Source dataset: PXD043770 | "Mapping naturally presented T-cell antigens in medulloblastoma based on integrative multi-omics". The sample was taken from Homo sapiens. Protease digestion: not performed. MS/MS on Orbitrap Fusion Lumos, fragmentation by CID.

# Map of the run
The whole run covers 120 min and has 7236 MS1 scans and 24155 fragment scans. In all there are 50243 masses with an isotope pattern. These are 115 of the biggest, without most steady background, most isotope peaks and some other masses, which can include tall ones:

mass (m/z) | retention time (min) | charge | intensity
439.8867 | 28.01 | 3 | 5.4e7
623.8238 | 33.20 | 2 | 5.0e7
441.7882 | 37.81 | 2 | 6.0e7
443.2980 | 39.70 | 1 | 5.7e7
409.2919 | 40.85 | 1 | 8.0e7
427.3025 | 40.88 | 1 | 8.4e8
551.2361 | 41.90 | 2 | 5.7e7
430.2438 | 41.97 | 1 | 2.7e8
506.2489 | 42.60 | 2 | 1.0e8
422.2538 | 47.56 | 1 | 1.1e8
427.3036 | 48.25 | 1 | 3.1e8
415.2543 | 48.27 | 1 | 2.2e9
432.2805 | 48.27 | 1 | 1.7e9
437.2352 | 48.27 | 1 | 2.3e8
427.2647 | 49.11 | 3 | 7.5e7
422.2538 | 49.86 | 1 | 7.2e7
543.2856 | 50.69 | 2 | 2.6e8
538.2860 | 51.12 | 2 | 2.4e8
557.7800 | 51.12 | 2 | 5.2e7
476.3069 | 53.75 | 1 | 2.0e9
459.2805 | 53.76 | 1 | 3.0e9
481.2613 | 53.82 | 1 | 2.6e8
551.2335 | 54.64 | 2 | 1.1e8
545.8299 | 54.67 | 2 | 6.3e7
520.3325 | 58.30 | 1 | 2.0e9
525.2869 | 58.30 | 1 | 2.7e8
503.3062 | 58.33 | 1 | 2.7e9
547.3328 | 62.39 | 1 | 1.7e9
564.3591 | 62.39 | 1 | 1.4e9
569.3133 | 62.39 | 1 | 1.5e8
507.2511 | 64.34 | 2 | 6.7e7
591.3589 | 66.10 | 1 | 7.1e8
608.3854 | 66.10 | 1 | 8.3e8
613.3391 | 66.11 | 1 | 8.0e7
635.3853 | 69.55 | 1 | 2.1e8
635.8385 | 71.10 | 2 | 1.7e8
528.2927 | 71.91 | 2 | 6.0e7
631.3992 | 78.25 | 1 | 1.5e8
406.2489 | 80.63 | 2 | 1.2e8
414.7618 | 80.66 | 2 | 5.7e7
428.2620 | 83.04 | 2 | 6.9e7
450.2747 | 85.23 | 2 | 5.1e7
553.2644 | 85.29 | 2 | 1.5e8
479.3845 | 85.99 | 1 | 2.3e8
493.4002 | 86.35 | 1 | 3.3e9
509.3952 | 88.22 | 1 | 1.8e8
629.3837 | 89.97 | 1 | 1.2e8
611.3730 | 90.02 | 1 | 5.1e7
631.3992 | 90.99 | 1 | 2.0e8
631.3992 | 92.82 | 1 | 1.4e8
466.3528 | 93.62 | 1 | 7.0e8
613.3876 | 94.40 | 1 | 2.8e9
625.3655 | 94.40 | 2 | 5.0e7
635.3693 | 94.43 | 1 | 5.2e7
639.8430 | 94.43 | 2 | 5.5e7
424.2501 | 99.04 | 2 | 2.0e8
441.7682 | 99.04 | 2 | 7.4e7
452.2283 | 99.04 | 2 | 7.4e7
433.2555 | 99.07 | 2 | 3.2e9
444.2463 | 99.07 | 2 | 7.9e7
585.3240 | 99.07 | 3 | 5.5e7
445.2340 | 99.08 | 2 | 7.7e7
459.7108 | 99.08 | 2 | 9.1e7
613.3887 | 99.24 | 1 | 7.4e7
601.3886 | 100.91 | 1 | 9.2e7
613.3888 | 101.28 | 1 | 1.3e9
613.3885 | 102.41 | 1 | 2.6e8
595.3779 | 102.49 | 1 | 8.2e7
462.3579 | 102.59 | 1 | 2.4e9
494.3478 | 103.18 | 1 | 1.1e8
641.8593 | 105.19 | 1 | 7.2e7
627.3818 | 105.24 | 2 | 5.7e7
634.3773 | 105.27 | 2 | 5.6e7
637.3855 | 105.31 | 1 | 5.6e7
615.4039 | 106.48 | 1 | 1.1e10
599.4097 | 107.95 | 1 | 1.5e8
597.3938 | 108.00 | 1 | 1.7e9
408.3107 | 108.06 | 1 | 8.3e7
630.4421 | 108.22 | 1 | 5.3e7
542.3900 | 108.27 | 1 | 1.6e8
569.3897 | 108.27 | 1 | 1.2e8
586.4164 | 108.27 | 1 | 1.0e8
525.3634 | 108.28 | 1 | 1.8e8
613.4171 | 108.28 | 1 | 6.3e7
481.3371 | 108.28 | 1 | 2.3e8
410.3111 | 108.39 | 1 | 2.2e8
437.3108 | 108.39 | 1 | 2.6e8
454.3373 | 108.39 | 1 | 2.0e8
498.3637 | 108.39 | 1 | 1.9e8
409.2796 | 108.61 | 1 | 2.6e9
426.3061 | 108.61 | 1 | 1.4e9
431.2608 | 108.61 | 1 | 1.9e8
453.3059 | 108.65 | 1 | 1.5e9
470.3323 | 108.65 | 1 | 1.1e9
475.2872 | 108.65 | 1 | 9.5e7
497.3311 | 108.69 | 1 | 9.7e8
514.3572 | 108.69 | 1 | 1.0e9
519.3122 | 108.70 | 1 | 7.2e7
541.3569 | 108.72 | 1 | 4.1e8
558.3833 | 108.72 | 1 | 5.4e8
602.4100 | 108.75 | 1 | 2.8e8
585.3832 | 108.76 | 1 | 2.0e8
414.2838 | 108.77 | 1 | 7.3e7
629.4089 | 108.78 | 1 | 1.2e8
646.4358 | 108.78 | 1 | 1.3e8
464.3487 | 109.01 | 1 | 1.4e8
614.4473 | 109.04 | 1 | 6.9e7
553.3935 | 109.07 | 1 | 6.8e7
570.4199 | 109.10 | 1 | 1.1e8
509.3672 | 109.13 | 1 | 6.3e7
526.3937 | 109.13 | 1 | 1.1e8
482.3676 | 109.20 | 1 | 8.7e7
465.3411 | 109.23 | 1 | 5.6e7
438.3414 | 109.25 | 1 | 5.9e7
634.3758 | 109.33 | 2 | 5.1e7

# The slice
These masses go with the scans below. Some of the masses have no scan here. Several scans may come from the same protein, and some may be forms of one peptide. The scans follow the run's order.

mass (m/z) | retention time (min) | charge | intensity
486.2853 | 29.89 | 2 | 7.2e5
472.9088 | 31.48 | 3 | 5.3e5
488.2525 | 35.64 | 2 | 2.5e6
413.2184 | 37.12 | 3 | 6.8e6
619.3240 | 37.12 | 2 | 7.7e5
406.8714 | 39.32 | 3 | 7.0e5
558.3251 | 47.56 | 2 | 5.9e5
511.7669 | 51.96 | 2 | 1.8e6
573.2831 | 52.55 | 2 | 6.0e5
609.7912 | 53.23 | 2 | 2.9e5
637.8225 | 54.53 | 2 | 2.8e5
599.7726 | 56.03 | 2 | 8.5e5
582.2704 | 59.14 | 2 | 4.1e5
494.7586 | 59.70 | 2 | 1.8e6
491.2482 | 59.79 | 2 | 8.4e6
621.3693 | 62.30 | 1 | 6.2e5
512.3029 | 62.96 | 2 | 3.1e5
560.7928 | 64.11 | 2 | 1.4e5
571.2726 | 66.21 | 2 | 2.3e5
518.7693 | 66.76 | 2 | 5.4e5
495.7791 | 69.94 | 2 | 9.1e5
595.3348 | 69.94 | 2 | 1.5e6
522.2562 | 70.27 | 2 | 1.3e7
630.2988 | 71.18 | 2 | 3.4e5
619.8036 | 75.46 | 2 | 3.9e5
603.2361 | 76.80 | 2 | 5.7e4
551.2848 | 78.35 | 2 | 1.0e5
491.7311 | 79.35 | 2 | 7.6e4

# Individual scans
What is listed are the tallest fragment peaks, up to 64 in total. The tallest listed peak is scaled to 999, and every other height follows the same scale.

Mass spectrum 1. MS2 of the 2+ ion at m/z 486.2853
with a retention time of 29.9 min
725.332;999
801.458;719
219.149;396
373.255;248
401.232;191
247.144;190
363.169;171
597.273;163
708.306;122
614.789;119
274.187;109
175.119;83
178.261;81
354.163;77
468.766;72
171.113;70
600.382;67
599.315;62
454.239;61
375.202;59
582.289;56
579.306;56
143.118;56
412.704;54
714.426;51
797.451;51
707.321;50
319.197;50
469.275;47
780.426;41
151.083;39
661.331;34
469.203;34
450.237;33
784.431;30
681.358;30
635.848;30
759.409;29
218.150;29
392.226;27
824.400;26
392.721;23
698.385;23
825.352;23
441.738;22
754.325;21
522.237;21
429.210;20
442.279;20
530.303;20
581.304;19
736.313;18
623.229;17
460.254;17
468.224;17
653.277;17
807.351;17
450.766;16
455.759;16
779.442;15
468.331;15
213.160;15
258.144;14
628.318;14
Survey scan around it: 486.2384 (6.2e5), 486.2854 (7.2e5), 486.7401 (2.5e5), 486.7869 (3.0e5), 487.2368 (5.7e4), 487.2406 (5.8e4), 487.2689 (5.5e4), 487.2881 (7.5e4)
Peak identities:
y1	175.119
y2	274.187
y3	373.255
y5	600.382
y6	714.426
y7	801.458
y7²⁺	401.232
y8²⁺	450.766
b2	171.113
b3	258.144
b6	599.315
b7	698.385
b8	797.451
y4-H2O	468.331
y7-NH3	784.431
y7-H2O²⁺	392.226
y7-NH3²⁺	392.721
b5-H2O	468.224
b5-NH3	469.203
b6-H2O	581.304
b6-NH3	582.289
b7-NH3	681.358
b8-H2O	779.442
b8-NH3	780.426
a2	143.118
int(SNNI)	429.210
Top candidate: AVSNNIVVR
Probability correct: 99%
Source protein: Neuronal cell adhesion molecule (NRCAM, Q92823)
Probable co-eluting peptide: FVQM(ox)MTAK (2+), giving y2 218.150, b2 247.144, y3 319.197, b3 375.202, y4 450.237, b4 522.237, y5 597.273, b5 653.277, y6 725.332, b6 754.325, y7 824.400

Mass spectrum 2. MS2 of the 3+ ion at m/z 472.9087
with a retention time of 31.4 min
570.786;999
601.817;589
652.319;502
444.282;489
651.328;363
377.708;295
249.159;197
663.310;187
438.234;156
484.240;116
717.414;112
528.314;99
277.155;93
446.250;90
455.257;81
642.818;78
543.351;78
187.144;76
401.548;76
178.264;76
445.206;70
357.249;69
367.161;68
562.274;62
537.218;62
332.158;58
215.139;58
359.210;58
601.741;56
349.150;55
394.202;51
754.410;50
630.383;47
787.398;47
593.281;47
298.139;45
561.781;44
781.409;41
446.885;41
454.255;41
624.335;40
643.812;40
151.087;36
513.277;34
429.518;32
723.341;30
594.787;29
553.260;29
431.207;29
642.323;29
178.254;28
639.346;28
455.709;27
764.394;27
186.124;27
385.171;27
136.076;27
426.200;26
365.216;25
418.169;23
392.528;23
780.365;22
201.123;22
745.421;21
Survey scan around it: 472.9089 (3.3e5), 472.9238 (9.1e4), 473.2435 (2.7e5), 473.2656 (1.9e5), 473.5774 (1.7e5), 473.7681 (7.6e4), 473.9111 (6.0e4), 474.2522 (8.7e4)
Peak identities:
y5	528.314
y7	754.410
y7²⁺	377.708
y9²⁺	513.277
y10²⁺	570.786
y11²⁺	652.319
b2	277.155
b5	663.310
b5²⁺	332.158
b7²⁺	445.206
b11²⁺	651.328
y6-H2O	639.346
y10-H2O²⁺	561.781
y10-NH3²⁺	562.274
b11-H2O²⁺	642.323
b11-NH3²⁺	642.818
a2	249.159
int(GK)	186.124
imm. Y	136.076
Top candidate: IYDRDPEGKVQP
Probability correct: 99%
Source protein: Cysteine-rich protein 2 (CRIP2, P52943)

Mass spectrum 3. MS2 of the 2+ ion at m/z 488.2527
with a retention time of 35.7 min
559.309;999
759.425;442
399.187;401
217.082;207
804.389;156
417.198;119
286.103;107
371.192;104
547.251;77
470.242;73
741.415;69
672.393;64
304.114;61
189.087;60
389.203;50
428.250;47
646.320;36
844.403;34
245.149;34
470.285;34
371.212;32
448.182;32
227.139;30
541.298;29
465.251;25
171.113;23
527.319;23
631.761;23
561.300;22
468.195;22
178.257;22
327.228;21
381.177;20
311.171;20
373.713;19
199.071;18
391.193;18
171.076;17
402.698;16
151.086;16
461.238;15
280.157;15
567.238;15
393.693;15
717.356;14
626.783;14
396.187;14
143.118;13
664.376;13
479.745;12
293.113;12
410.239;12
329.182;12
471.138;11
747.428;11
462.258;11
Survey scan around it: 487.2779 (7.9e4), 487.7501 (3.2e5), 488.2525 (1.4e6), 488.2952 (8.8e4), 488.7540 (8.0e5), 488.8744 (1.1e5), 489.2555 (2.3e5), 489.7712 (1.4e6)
Peak identities:
y4	462.258
y5	559.309
y5²⁺	280.157
y6	672.393
y7	759.425
b2	217.082
b3	304.114
b4	417.198
b8	844.403
y5-H2O	541.298
y7-H2O	741.415
y7-H2O²⁺	371.212
b2-H2O	199.071
b3-H2O	286.103
b4-H2O	399.187
a2	189.087
a4	389.203
precursor-NH3²⁺	479.745
Top candidate: SESIPKDSL
Probability correct: 99%
Source protein: Poly [ADP-ribose] polymerase 1 (PARP1, P09874)
Probable co-eluting peptide: AVSAVVHEY (2+), giving b2 171.113, b4 329.182, b5 428.250, y3 448.182, b6 527.319, y4 547.251, y5 646.320, b7 664.376, y6 717.356, y7 804.389

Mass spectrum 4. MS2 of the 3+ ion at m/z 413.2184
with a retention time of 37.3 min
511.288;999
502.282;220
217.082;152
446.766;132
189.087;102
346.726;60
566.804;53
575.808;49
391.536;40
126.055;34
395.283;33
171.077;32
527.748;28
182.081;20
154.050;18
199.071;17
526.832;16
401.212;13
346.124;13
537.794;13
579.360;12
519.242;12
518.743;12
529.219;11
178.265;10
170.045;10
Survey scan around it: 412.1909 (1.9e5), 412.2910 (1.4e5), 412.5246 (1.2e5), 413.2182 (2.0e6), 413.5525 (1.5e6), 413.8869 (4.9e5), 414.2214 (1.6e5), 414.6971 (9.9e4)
Peak identities:
y1	182.081
y4	579.360
y5²⁺	346.726
y7²⁺	446.766
y8²⁺	511.288
y9²⁺	575.808
b2	217.082
b3	346.124
y8-H2O²⁺	502.282
y9-H2O²⁺	566.804
b2-H2O	199.071
a2	189.087
Top candidate: SEEAEIIRKY
Probability correct: 99%
Source protein: Poly [ADP-ribose] polymerase 1 (PARP1, P09874)

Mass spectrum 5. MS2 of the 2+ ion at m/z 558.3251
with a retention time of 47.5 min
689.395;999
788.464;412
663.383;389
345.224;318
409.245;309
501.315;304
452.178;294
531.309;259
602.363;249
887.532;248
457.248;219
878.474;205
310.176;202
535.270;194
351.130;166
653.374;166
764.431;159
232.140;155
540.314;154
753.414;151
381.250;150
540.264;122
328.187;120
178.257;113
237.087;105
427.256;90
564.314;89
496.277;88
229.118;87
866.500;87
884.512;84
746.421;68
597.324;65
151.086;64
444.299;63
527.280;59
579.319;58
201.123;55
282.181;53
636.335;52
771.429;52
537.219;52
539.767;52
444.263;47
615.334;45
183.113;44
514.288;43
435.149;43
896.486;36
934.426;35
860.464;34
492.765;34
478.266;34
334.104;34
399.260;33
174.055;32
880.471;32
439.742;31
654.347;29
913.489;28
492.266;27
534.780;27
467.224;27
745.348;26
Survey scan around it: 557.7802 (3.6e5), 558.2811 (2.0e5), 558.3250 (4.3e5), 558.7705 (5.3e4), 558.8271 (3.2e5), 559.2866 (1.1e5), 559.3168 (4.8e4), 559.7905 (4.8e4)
Peak identities:
y2	232.140
y3	345.224
y5	501.315
y6	602.363
y7	689.395
y8	788.464
y9	887.532
b2	229.118
b3	328.187
b4	427.256
b5	514.288
b6	615.334
b8	771.429
b9	884.512
b3-H2O	310.176
b4-H2O	409.245
b5-H2O	496.277
b6-H2O	597.324
b7-H2O	654.347
b8-H2O	753.414
b9-H2O	866.500
a2	201.123
a4	399.260
Top candidate: EVVVSTGVLGR
Probability correct: 99%
Source protein: Probable ATP-dependent RNA helicase DDX59 (DDX59, Q5T1V6)

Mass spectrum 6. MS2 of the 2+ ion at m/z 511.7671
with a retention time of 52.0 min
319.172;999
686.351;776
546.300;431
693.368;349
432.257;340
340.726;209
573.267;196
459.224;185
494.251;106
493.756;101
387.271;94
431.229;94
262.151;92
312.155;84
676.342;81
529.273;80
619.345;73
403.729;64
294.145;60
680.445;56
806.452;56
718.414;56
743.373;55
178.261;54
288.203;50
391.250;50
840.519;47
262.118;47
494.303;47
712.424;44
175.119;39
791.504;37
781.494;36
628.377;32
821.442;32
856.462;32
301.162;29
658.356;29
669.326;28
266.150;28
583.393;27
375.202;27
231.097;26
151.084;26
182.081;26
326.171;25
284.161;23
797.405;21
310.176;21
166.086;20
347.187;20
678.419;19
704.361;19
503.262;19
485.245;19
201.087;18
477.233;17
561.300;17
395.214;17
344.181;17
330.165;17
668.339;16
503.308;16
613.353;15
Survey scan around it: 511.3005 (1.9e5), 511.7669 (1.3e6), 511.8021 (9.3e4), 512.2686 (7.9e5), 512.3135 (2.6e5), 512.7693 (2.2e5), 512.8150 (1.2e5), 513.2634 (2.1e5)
Peak identities:
y1	175.119
y3	319.172
y4	432.257
y5	561.300
b6	704.361
y3-H2O	301.162
b5-H2O	573.267
b6-H2O	686.351
int(ELS-H2O)	312.155
int(ELS)	330.165
int(SFLE)	477.233
Top candidate: NSFLELSGR
Probability correct: 95%
Source protein: Hormone-sensitive lipase (LIPE, Q05469)
Probable co-eluting peptide: TEIAVVVKY (2+), giving y1 182.081, b2 231.097, y2 310.176, b3 344.181, b6 613.353, y6 678.419, b7 712.424, y7 791.504, b8 840.519

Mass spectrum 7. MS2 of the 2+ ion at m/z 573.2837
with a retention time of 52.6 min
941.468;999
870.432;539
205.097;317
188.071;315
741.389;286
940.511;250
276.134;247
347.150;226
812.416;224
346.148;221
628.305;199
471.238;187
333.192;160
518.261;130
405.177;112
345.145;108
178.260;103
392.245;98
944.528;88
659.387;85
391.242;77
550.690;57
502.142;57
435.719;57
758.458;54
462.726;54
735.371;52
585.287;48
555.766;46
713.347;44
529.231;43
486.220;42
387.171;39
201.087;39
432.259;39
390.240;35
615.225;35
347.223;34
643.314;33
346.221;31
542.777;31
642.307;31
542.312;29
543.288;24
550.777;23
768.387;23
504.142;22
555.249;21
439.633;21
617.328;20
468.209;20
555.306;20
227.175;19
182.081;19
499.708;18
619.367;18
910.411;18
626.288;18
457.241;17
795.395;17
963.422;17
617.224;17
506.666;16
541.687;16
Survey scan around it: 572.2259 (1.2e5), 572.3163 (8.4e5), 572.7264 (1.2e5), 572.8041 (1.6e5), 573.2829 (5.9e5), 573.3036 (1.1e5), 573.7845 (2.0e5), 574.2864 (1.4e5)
Peak identities:
y1	205.097
y2	276.134
y3	405.177
y4	518.261
y5	617.328
b4	529.231
b5	628.305
b6	741.389
b7	870.432
b7²⁺	435.719
b8	941.468
b8²⁺	471.238
y3-H2O	387.171
b8-NH3²⁺	462.726
int(EA)	201.087
Top candidate: RENEVLEAW
Probability correct: 99%
Source protein: Spectrin beta chain, non-erythrocytic 1 (SPTBN1, Q01082)

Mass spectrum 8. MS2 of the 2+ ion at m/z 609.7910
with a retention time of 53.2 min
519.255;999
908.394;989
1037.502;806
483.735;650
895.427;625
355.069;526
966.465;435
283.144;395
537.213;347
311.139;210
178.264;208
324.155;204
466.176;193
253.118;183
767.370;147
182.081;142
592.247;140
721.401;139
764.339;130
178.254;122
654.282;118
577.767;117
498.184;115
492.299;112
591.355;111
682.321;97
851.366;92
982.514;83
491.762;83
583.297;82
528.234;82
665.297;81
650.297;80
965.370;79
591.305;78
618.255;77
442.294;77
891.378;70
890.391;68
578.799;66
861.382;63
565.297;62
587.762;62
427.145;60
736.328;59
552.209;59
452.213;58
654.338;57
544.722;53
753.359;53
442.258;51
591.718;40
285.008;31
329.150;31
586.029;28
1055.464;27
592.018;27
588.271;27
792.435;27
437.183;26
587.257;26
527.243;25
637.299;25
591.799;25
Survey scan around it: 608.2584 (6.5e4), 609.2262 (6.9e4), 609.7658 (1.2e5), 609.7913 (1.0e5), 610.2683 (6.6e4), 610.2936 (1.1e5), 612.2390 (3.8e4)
Peak identities:
y1	182.081
y2	253.118
y3	324.155
y4	452.213
y5	565.297
y6	721.401
y7	792.435
b4	427.145
b5	498.184
b6	654.282
b7	767.370
b8	895.427
b9	966.465
b9²⁺	483.735
b10	1037.502
b10²⁺	519.255
Top candidate: (pyro)-QEDAARLQAAY
Probability correct: 99%
Source protein: Spectrin beta chain, non-erythrocytic 1 (SPTBN1, Q01082)
Probable co-eluting peptide: YFGSNIAHM(ox)Y (2+), giving b2 311.139, y3 466.176, y4 537.213, y5 650.297, b6 682.321, b7 753.359, y6 764.339, y7 851.366, y8 908.394, y9 1055.464

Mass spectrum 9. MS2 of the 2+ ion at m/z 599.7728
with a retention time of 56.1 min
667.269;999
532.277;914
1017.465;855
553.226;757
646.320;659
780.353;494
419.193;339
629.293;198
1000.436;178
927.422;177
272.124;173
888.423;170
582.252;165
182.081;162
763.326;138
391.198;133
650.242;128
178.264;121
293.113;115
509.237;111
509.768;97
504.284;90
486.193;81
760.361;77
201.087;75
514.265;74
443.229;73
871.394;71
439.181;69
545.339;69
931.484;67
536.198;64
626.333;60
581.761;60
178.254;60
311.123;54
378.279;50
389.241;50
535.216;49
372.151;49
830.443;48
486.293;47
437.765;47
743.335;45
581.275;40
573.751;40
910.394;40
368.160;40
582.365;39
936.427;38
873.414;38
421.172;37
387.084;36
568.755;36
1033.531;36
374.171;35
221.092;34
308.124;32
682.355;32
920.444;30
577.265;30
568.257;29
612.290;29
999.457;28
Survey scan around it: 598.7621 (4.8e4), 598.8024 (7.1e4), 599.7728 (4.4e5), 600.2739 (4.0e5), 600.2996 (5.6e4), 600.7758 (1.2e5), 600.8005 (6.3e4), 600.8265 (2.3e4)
Peak identities:
y1	182.081
y2	311.123
y3	439.181
y4	553.226
y5	667.269
y6	780.353
y7	927.422
b2	201.087
b3	272.124
b4	419.193
b5	532.277
b6	646.320
b7	760.361
b8	888.423
b9	1017.465
y2-H2O	293.113
y3-H2O	421.172
y4-H2O	535.216
y4-NH3	536.198
y5-NH3	650.242
y6-NH3	763.326
y7-NH3	910.394
b5-H2O	514.265
b6-NH3	629.293
b7-NH3	743.335
b8-NH3	871.394
b9-H2O	999.457
b9-NH3	1000.436
a4	391.198
a5	504.284
int(NQE)	372.151
int(NNQE)	486.193
Top candidate: AEAFLNNQEY
Probability correct: 99%
Source protein: Spectrin beta chain, non-erythrocytic 1 (SPTBN1, Q01082)

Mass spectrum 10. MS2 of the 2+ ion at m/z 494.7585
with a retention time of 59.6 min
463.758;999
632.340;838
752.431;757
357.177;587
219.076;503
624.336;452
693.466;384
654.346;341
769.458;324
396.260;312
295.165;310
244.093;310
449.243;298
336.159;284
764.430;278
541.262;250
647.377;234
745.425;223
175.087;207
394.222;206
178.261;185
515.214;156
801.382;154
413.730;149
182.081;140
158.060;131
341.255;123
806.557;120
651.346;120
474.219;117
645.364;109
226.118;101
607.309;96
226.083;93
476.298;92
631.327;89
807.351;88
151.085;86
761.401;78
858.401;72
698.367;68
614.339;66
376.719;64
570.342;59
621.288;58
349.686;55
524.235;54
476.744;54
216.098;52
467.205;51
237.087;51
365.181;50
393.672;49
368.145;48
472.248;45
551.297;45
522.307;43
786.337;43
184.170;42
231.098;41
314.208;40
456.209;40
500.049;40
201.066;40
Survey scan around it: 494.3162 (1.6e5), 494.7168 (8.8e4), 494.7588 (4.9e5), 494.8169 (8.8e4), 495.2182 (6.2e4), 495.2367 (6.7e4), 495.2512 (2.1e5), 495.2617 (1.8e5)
Peak identities: no ion series assigned
Top candidate: no reliable match
Part of the spectrum fits: SEASVFDAY (2+), giving y1 182.081, y3 368.145, b5 474.219, y4 515.214, b6 621.288, b8 807.351

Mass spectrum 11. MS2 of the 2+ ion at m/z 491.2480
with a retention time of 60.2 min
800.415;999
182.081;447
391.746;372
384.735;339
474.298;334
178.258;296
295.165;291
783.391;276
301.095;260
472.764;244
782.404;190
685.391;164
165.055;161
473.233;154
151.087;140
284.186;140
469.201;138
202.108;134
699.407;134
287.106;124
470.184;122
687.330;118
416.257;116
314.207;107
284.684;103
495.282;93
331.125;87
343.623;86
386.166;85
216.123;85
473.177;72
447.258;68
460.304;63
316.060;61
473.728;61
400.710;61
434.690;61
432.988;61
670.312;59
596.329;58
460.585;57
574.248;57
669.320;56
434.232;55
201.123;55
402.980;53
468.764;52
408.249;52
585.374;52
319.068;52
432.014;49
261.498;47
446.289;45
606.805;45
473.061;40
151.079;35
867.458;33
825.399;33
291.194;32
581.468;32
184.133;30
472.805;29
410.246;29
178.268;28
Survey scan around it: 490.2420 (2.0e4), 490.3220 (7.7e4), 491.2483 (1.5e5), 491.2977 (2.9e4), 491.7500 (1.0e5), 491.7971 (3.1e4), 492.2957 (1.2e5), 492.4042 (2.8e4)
Peak identities:
y1	182.081
y2	295.165
y3	408.249
y4	495.282
y5	596.329
y7	825.399
b4	386.166
b6	574.248
b7	687.330
b8	800.415
b5-H2O	469.201
b5-NH3	470.184
b7-H2O	669.320
b8-H2O	782.404
b8-NH3	783.391
int(SLL)	314.207
int(NDT)	331.125
Top candidate: GVNDTSLLY
Probability correct: 99%
Source protein: Poly [ADP-ribose] polymerase 1 (PARP1, P09874)

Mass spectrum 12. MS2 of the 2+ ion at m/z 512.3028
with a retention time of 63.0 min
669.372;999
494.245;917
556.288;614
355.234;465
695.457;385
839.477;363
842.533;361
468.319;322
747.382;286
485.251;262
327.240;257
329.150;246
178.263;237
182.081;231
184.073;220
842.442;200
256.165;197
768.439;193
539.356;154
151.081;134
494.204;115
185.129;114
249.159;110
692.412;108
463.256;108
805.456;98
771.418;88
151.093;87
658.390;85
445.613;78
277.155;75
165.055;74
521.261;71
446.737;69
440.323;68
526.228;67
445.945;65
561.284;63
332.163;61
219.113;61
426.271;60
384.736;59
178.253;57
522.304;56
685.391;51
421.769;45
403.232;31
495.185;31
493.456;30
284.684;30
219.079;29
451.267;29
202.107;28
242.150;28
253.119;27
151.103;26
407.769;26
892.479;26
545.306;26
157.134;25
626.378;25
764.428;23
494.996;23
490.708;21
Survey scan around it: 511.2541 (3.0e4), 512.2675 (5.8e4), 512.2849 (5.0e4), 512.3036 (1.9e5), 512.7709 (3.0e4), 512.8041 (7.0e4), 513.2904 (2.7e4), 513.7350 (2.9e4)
Peak identities:
y1	182.081
y2	329.150
y3	485.251
y4	556.288
y5	669.372
y6	768.439
y7	839.477
b2	185.129
b3	256.165
b4	355.234
b5	468.319
b6	539.356
b7	695.457
b8	842.533
b8²⁺	421.769
a2	157.134
a4	327.240
a5	440.323
int(AAV)	242.150
Top candidate: IAAVIARFY
Probability correct: 99%
Source protein: Interferon alpha-inducible protein 27, mitochondrial (IFI27, P40305)

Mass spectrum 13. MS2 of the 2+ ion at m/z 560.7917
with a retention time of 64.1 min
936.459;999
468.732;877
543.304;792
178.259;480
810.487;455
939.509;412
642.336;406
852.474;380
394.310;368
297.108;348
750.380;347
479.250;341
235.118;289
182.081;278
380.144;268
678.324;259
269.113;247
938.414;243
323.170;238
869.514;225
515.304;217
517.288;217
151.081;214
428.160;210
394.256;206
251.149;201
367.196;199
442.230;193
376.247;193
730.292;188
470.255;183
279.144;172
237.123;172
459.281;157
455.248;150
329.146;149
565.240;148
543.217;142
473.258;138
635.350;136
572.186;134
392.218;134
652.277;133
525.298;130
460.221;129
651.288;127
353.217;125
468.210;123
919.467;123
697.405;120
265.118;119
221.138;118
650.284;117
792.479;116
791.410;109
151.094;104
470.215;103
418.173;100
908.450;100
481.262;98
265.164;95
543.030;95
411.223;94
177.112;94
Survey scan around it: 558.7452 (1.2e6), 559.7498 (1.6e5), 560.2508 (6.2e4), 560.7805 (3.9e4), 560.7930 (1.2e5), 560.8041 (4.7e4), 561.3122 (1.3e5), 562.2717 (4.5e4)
Peak identities: no ion series assigned
Top candidate: no reliable match

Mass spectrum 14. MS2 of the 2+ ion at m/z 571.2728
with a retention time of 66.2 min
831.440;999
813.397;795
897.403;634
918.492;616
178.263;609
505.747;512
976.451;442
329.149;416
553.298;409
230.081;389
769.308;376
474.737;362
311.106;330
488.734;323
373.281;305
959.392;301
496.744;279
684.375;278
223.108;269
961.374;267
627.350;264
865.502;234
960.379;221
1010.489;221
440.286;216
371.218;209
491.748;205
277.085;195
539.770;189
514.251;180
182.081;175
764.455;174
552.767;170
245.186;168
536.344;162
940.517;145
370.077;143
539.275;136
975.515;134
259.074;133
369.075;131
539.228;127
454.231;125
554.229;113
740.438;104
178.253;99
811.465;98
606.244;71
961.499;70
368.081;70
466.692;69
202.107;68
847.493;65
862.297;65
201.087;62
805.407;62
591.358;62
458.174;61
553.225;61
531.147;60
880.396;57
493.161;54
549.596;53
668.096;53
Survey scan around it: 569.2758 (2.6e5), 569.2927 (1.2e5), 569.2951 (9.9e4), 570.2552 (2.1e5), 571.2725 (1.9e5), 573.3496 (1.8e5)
Peak identities:
y2	329.149
y5	627.350
y6	684.375
y7	831.440
b2	311.106
b3	458.174
b7	813.397
b8	976.451
b8²⁺	488.734
precursor-CH4SO²⁺	539.275
Top candidate: YM(ox)FGKGIYF
Probability correct: 99%
Source protein: Poly [ADP-ribose] polymerase 1 (PARP1, P09874) (or a close relative)

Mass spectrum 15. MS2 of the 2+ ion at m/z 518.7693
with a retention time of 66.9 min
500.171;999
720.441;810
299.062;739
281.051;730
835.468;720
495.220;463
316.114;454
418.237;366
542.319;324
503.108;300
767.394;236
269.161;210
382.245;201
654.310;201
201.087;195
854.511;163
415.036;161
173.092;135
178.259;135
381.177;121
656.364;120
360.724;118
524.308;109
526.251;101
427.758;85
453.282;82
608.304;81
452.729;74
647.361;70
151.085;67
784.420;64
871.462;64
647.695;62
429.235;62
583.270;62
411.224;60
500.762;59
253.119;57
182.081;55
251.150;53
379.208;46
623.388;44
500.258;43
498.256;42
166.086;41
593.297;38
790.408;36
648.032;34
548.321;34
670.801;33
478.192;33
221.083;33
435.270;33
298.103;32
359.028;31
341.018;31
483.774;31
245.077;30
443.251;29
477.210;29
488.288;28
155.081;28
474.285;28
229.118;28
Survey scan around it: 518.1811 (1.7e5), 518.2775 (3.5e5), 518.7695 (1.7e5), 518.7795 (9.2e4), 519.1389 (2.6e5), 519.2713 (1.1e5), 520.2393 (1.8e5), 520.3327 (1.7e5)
Peak identities:
y1	166.086
y2	253.119
y3	381.177
y4	495.220
y5	608.304
b2	229.118
b4	429.235
b5	542.319
b6	656.364
b7	784.420
y4-H2O	477.210
y4-NH3	478.192
y7-H2O	790.408
b4-H2O	411.224
b5-H2O	524.308
b7-NH3	767.394
Top candidate: VESILNQSF
Probability correct: 99%
Source protein: Phosphatidylinositol 3,4,5-trisphosphate-dependent Rac exchanger 1 protein (PREX1, Q8TCU6)
Probable co-eluting peptide: AEDPLGAIHL (2+), giving b2 201.087, y2 269.161, b3 316.114, y3 382.245, y4 453.282, b5 526.251, b6 583.270, y6 623.388, b7 654.310, y7 720.441, y8 835.468

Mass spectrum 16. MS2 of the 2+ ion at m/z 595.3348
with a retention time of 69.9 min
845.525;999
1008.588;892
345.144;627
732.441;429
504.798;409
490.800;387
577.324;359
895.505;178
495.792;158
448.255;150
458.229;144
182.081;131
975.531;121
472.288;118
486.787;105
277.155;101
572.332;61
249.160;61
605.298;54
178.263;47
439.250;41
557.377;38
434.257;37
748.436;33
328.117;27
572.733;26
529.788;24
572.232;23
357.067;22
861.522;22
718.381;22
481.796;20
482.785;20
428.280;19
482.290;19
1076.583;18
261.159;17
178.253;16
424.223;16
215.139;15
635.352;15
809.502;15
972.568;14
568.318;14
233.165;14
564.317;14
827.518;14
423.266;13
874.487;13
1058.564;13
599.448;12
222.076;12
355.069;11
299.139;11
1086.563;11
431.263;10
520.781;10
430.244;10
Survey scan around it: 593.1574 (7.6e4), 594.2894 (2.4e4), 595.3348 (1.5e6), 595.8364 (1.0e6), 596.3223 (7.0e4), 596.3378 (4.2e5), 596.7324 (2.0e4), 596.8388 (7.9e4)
Peak identities:
y1	182.081
y2	345.144
y3	458.229
y4	605.298
y5	718.381
y6	874.487
y7	975.531
y8	1076.583
b2	215.139
b4	472.288
b6	732.441
b7	845.525
b7²⁺	423.266
b8	1008.588
b8²⁺	504.798
y8-H2O	1058.564
y8-H2O²⁺	529.788
b7-H2O	827.518
b8-H2O²⁺	495.792
int(LF-CO)	233.165
int(LY-CO)	249.160
int(LF)	261.159
int(LY)	277.155
int(FLY)	424.223
Top candidate: ITTRLFLYY
Probability correct: 99%
Source protein: Sphingomyelin synthase-related protein 1 (SAMD8, Q96LT4)

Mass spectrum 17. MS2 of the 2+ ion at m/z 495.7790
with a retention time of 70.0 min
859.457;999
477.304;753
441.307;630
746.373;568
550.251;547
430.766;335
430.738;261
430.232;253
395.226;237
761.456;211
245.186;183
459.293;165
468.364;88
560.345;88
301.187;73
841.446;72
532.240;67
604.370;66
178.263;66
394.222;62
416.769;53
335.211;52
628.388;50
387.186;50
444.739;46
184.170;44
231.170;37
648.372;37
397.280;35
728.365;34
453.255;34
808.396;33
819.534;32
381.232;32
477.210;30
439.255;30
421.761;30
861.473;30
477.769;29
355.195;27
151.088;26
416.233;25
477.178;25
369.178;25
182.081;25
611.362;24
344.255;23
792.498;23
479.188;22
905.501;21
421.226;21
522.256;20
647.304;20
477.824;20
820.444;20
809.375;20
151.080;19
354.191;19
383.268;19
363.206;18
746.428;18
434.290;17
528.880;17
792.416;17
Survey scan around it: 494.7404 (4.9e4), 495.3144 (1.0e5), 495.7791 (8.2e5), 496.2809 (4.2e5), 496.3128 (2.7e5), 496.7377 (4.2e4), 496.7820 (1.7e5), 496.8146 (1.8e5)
Peak identities:
y2	245.186
y3	344.255
y4	441.307
y5	604.370
y7	820.444
b4	387.186
b5	550.251
b6	647.304
b7	746.373
b8	859.457
b4-H2O	369.178
b5-H2O	532.240
b7-H2O	728.365
b8-H2O	841.446
a5	522.256
Top candidate: VASEYPVIL
Probability correct: 98%
Source protein: 1-phosphatidylinositol 4,5-bisphosphate phosphodiesterase gamma-1 (PLCG1, P19174)

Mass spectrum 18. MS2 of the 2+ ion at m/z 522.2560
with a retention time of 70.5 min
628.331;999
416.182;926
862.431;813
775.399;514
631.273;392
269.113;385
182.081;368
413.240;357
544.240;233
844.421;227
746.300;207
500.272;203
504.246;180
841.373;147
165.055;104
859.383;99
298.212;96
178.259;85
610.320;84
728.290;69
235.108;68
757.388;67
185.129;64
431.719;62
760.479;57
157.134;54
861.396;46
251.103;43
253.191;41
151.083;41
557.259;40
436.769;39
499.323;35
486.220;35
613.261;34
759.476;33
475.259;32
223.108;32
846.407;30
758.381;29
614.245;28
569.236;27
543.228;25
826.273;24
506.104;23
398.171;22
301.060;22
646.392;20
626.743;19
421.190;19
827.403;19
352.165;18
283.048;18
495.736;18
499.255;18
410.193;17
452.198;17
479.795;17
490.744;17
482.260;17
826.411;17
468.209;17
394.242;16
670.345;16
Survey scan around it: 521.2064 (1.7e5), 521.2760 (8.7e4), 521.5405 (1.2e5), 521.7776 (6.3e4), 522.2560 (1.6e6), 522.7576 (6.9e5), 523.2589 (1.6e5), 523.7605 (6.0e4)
Peak identities:
y1	182.081
y2	269.113
y3	416.182
y4	544.240
y5	631.273
y6	746.300
y7	859.383
b2	185.129
b3	298.212
b4	413.240
b5	500.272
b6	628.331
b7	775.399
b8	862.431
y2-H2O	251.103
y3-H2O	398.171
y5-H2O	613.261
y5-NH3	614.245
y6-H2O	728.290
y7-H2O	841.373
b5-H2O	482.260
b6-H2O	610.320
b7-H2O	757.388
b8-H2O	844.421
a2	157.134
int(FS)	235.108
Top candidate: ALLDSQFSY
Probability correct: 99%
Source protein: Eukaryotic translation initiation factor 3 subunit H (EIF3H, O15372)

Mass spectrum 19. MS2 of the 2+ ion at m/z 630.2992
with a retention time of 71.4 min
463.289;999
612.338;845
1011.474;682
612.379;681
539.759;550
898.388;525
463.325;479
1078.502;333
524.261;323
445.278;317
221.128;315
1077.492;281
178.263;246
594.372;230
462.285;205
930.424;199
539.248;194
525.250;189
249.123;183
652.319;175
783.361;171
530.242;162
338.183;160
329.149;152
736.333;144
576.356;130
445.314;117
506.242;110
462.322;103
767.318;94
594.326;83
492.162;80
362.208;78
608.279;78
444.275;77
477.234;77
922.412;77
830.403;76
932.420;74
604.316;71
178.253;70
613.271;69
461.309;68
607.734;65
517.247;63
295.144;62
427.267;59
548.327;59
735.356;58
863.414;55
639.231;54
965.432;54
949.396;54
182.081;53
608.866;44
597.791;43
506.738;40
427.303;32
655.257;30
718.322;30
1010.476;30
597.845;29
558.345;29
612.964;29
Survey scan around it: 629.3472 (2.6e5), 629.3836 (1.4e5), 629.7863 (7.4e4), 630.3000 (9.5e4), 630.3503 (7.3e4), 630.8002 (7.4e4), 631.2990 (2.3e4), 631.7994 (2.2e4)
Peak identities:
y1	182.081
y2	338.183
y3	524.261
y4	652.319
y5	783.361
y6	898.388
y7	1011.474
y7²⁺	506.242
b2	249.123
b3	362.208
b4	477.234
b5	608.279
b6	736.333
b7	922.412
b8²⁺	539.759
b6-H2O	718.322
a2	221.128
Top candidate: TFIDMQWRY
Probability correct: 99%
Source protein: ATP-sensitive inward rectifier potassium channel 10 (KCNJ10, P78508)
Probable co-eluting peptide: M(ox)TFQMKFFY (2+), giving y2 329.149, y4 604.316, b5 655.257, y5 735.356, y6 863.414, b7 930.424, y7 1010.476, b8 1077.492

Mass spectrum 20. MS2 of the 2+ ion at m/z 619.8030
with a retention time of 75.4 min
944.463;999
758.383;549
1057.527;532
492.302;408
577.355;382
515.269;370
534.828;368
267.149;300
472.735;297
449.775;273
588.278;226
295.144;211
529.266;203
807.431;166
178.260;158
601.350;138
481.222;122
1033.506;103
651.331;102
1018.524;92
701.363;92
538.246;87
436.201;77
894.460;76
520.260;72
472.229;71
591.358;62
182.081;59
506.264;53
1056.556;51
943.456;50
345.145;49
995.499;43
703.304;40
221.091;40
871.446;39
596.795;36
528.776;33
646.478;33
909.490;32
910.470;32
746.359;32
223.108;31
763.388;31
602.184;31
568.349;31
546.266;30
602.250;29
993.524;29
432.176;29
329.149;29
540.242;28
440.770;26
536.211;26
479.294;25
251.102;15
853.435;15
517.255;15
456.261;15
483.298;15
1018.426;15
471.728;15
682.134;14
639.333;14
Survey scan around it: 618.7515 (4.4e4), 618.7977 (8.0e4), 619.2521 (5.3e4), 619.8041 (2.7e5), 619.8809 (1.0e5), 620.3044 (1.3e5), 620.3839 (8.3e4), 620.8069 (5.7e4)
Peak identities:
y1	182.081
y2	345.145
y3	432.176
y4	588.278
y5	701.363
y6	758.383
y7	944.463
y7²⁺	472.735
y8²⁺	546.266
b2	295.144
b3	481.222
b4	538.246
b5	651.331
b6	807.431
b7	894.460
b8	1057.527
b8²⁺	529.266
b8-H2O²⁺	520.260
a2	267.149
int(SY-CO)	223.108
int(SY)	251.102
Top candidate: FFWGLRSYY
Probability correct: 99%
Source protein: Melanoma-associated antigen D2 (MAGED2, Q9UNF1)

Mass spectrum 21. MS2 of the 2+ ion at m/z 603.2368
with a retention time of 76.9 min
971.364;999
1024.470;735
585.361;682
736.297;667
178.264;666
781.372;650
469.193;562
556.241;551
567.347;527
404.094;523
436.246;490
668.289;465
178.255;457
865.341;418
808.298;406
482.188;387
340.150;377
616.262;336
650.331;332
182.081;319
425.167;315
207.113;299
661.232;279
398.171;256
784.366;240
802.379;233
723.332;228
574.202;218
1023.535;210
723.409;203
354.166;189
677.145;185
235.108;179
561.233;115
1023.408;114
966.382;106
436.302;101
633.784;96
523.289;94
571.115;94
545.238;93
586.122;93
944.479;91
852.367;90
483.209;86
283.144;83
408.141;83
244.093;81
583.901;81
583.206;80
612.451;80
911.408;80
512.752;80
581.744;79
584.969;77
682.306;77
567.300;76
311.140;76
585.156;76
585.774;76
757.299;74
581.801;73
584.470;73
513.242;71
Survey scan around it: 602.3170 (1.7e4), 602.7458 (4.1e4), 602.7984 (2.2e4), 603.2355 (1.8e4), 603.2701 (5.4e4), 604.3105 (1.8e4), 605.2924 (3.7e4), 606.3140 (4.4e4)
Peak identities: no ion series assigned
Top candidate: no confident match
Part of the spectrum fits: FYDYFETGY (2+), giving y1 182.081, b2 311.140, y3 340.150, y4 469.193, y5 616.262, b5 736.297, b6 865.341, b7 966.382, b8 1023.408

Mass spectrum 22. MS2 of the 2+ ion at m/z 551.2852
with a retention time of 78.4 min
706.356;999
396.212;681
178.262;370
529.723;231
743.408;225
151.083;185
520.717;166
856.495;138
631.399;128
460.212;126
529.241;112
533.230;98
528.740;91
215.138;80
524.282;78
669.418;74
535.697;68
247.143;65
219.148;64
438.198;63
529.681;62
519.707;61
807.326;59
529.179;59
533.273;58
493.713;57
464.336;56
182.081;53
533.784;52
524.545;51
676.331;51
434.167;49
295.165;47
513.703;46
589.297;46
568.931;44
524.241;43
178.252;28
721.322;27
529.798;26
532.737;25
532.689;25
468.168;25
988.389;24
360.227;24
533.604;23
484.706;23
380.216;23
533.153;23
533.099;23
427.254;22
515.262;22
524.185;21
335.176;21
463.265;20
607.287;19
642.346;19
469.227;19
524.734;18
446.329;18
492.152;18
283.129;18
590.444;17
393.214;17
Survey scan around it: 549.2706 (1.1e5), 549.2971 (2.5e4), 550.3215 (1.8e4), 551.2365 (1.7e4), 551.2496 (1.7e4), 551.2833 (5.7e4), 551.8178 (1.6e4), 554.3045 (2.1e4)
Peak identities:
y1	182.081
y2	283.129
y3	396.212
y5	642.346
b5	607.287
b6	706.356
int(FVL)	360.227
Top candidate: AYPQFVLTY
Probability correct: 99%
Source protein: Doublecortin domain-containing protein 1 (DCDC1, M0R2J8)

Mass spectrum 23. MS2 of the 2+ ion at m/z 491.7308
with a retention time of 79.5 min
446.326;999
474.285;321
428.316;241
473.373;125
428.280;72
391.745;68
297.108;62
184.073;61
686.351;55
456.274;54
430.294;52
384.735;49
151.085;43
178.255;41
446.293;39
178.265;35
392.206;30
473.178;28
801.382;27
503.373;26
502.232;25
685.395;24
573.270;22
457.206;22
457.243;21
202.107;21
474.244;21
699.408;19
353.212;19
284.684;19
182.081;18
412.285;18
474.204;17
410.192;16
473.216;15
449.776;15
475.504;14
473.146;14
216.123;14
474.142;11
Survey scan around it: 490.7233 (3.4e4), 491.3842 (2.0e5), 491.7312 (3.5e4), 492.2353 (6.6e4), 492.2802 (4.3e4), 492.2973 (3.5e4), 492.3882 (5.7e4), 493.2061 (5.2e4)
Peak identities:
y1	182.081
y2	297.108
y3	410.192
b5	502.232
b6	573.270
b7	686.351
b8	801.382
Top candidate: AVCEVALDY
Probability correct: 90%
Source protein: Spectrin beta chain, non-erythrocytic 1 (SPTBN1, Q01082)

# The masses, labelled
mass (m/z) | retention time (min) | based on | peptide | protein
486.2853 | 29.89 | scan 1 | AVSNNIVVR | NRCAM
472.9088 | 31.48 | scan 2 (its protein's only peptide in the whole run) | IYDRDPEGKVQP | CRIP2 (rests on one peptide)
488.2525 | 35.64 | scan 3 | SESIPKDSL | PARP1
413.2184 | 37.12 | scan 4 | SEEAEIIRKY | PARP1
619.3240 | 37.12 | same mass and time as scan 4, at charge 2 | SEEAEIIRKY | PARP1
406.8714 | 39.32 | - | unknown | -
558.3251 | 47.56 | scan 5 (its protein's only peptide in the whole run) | EVVVSTGVLGR | DDX59 (rests on one peptide)
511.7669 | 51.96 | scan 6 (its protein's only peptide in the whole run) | NSFLELSGR | LIPE (rests on one peptide)
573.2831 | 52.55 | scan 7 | RENEVLEAW | SPTBN1
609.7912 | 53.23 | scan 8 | (pyro)-QEDAARLQAAY | SPTBN1
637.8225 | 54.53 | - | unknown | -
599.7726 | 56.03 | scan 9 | AEAFLNNQEY | SPTBN1
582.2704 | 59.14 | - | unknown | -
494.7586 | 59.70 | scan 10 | unknown | -
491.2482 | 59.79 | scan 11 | GVNDTSLLY | PARP1
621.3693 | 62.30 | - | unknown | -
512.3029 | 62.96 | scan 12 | IAAVIARFY | IFI27
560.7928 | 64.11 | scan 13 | unknown | -
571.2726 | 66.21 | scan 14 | YM(ox)FGKGIYF | PARP1 (or a close relative)
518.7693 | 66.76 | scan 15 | VESILNQSF | PREX1
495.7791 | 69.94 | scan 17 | VASEYPVIL | PLCG1
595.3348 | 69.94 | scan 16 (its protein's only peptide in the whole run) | ITTRLFLYY | SAMD8 (rests on one peptide)
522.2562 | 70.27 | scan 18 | ALLDSQFSY | EIF3H
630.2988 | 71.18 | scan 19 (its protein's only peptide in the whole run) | TFIDMQWRY | KCNJ10 (rests on one peptide)
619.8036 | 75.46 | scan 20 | FFWGLRSYY | MAGED2
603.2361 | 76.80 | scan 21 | unknown | -
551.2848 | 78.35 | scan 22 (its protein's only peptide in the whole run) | AYPQFVLTY | DCDC1 (rests on one peptide)
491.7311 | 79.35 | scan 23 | AVCEVALDY | SPTBN1

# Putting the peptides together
- Scans 3, 4, 11 and 14: 4 peptides of Poly [ADP-ribose] polymerase 1 (PARP1, P09874). These scans cover residues 25-33, 808-817, 889-897 and 978-986 of its 1014 residues. 1 of the peptides could also come from a close relative.
- Scans 7, 8, 9 and 23: 4 peptides of Spectrin beta chain, non-erythrocytic 1 (SPTBN1, Q01082). These scans cover residues 1181-1190, 1864-1874, 1885-1893 and 2260-2268 of its 2364 residues.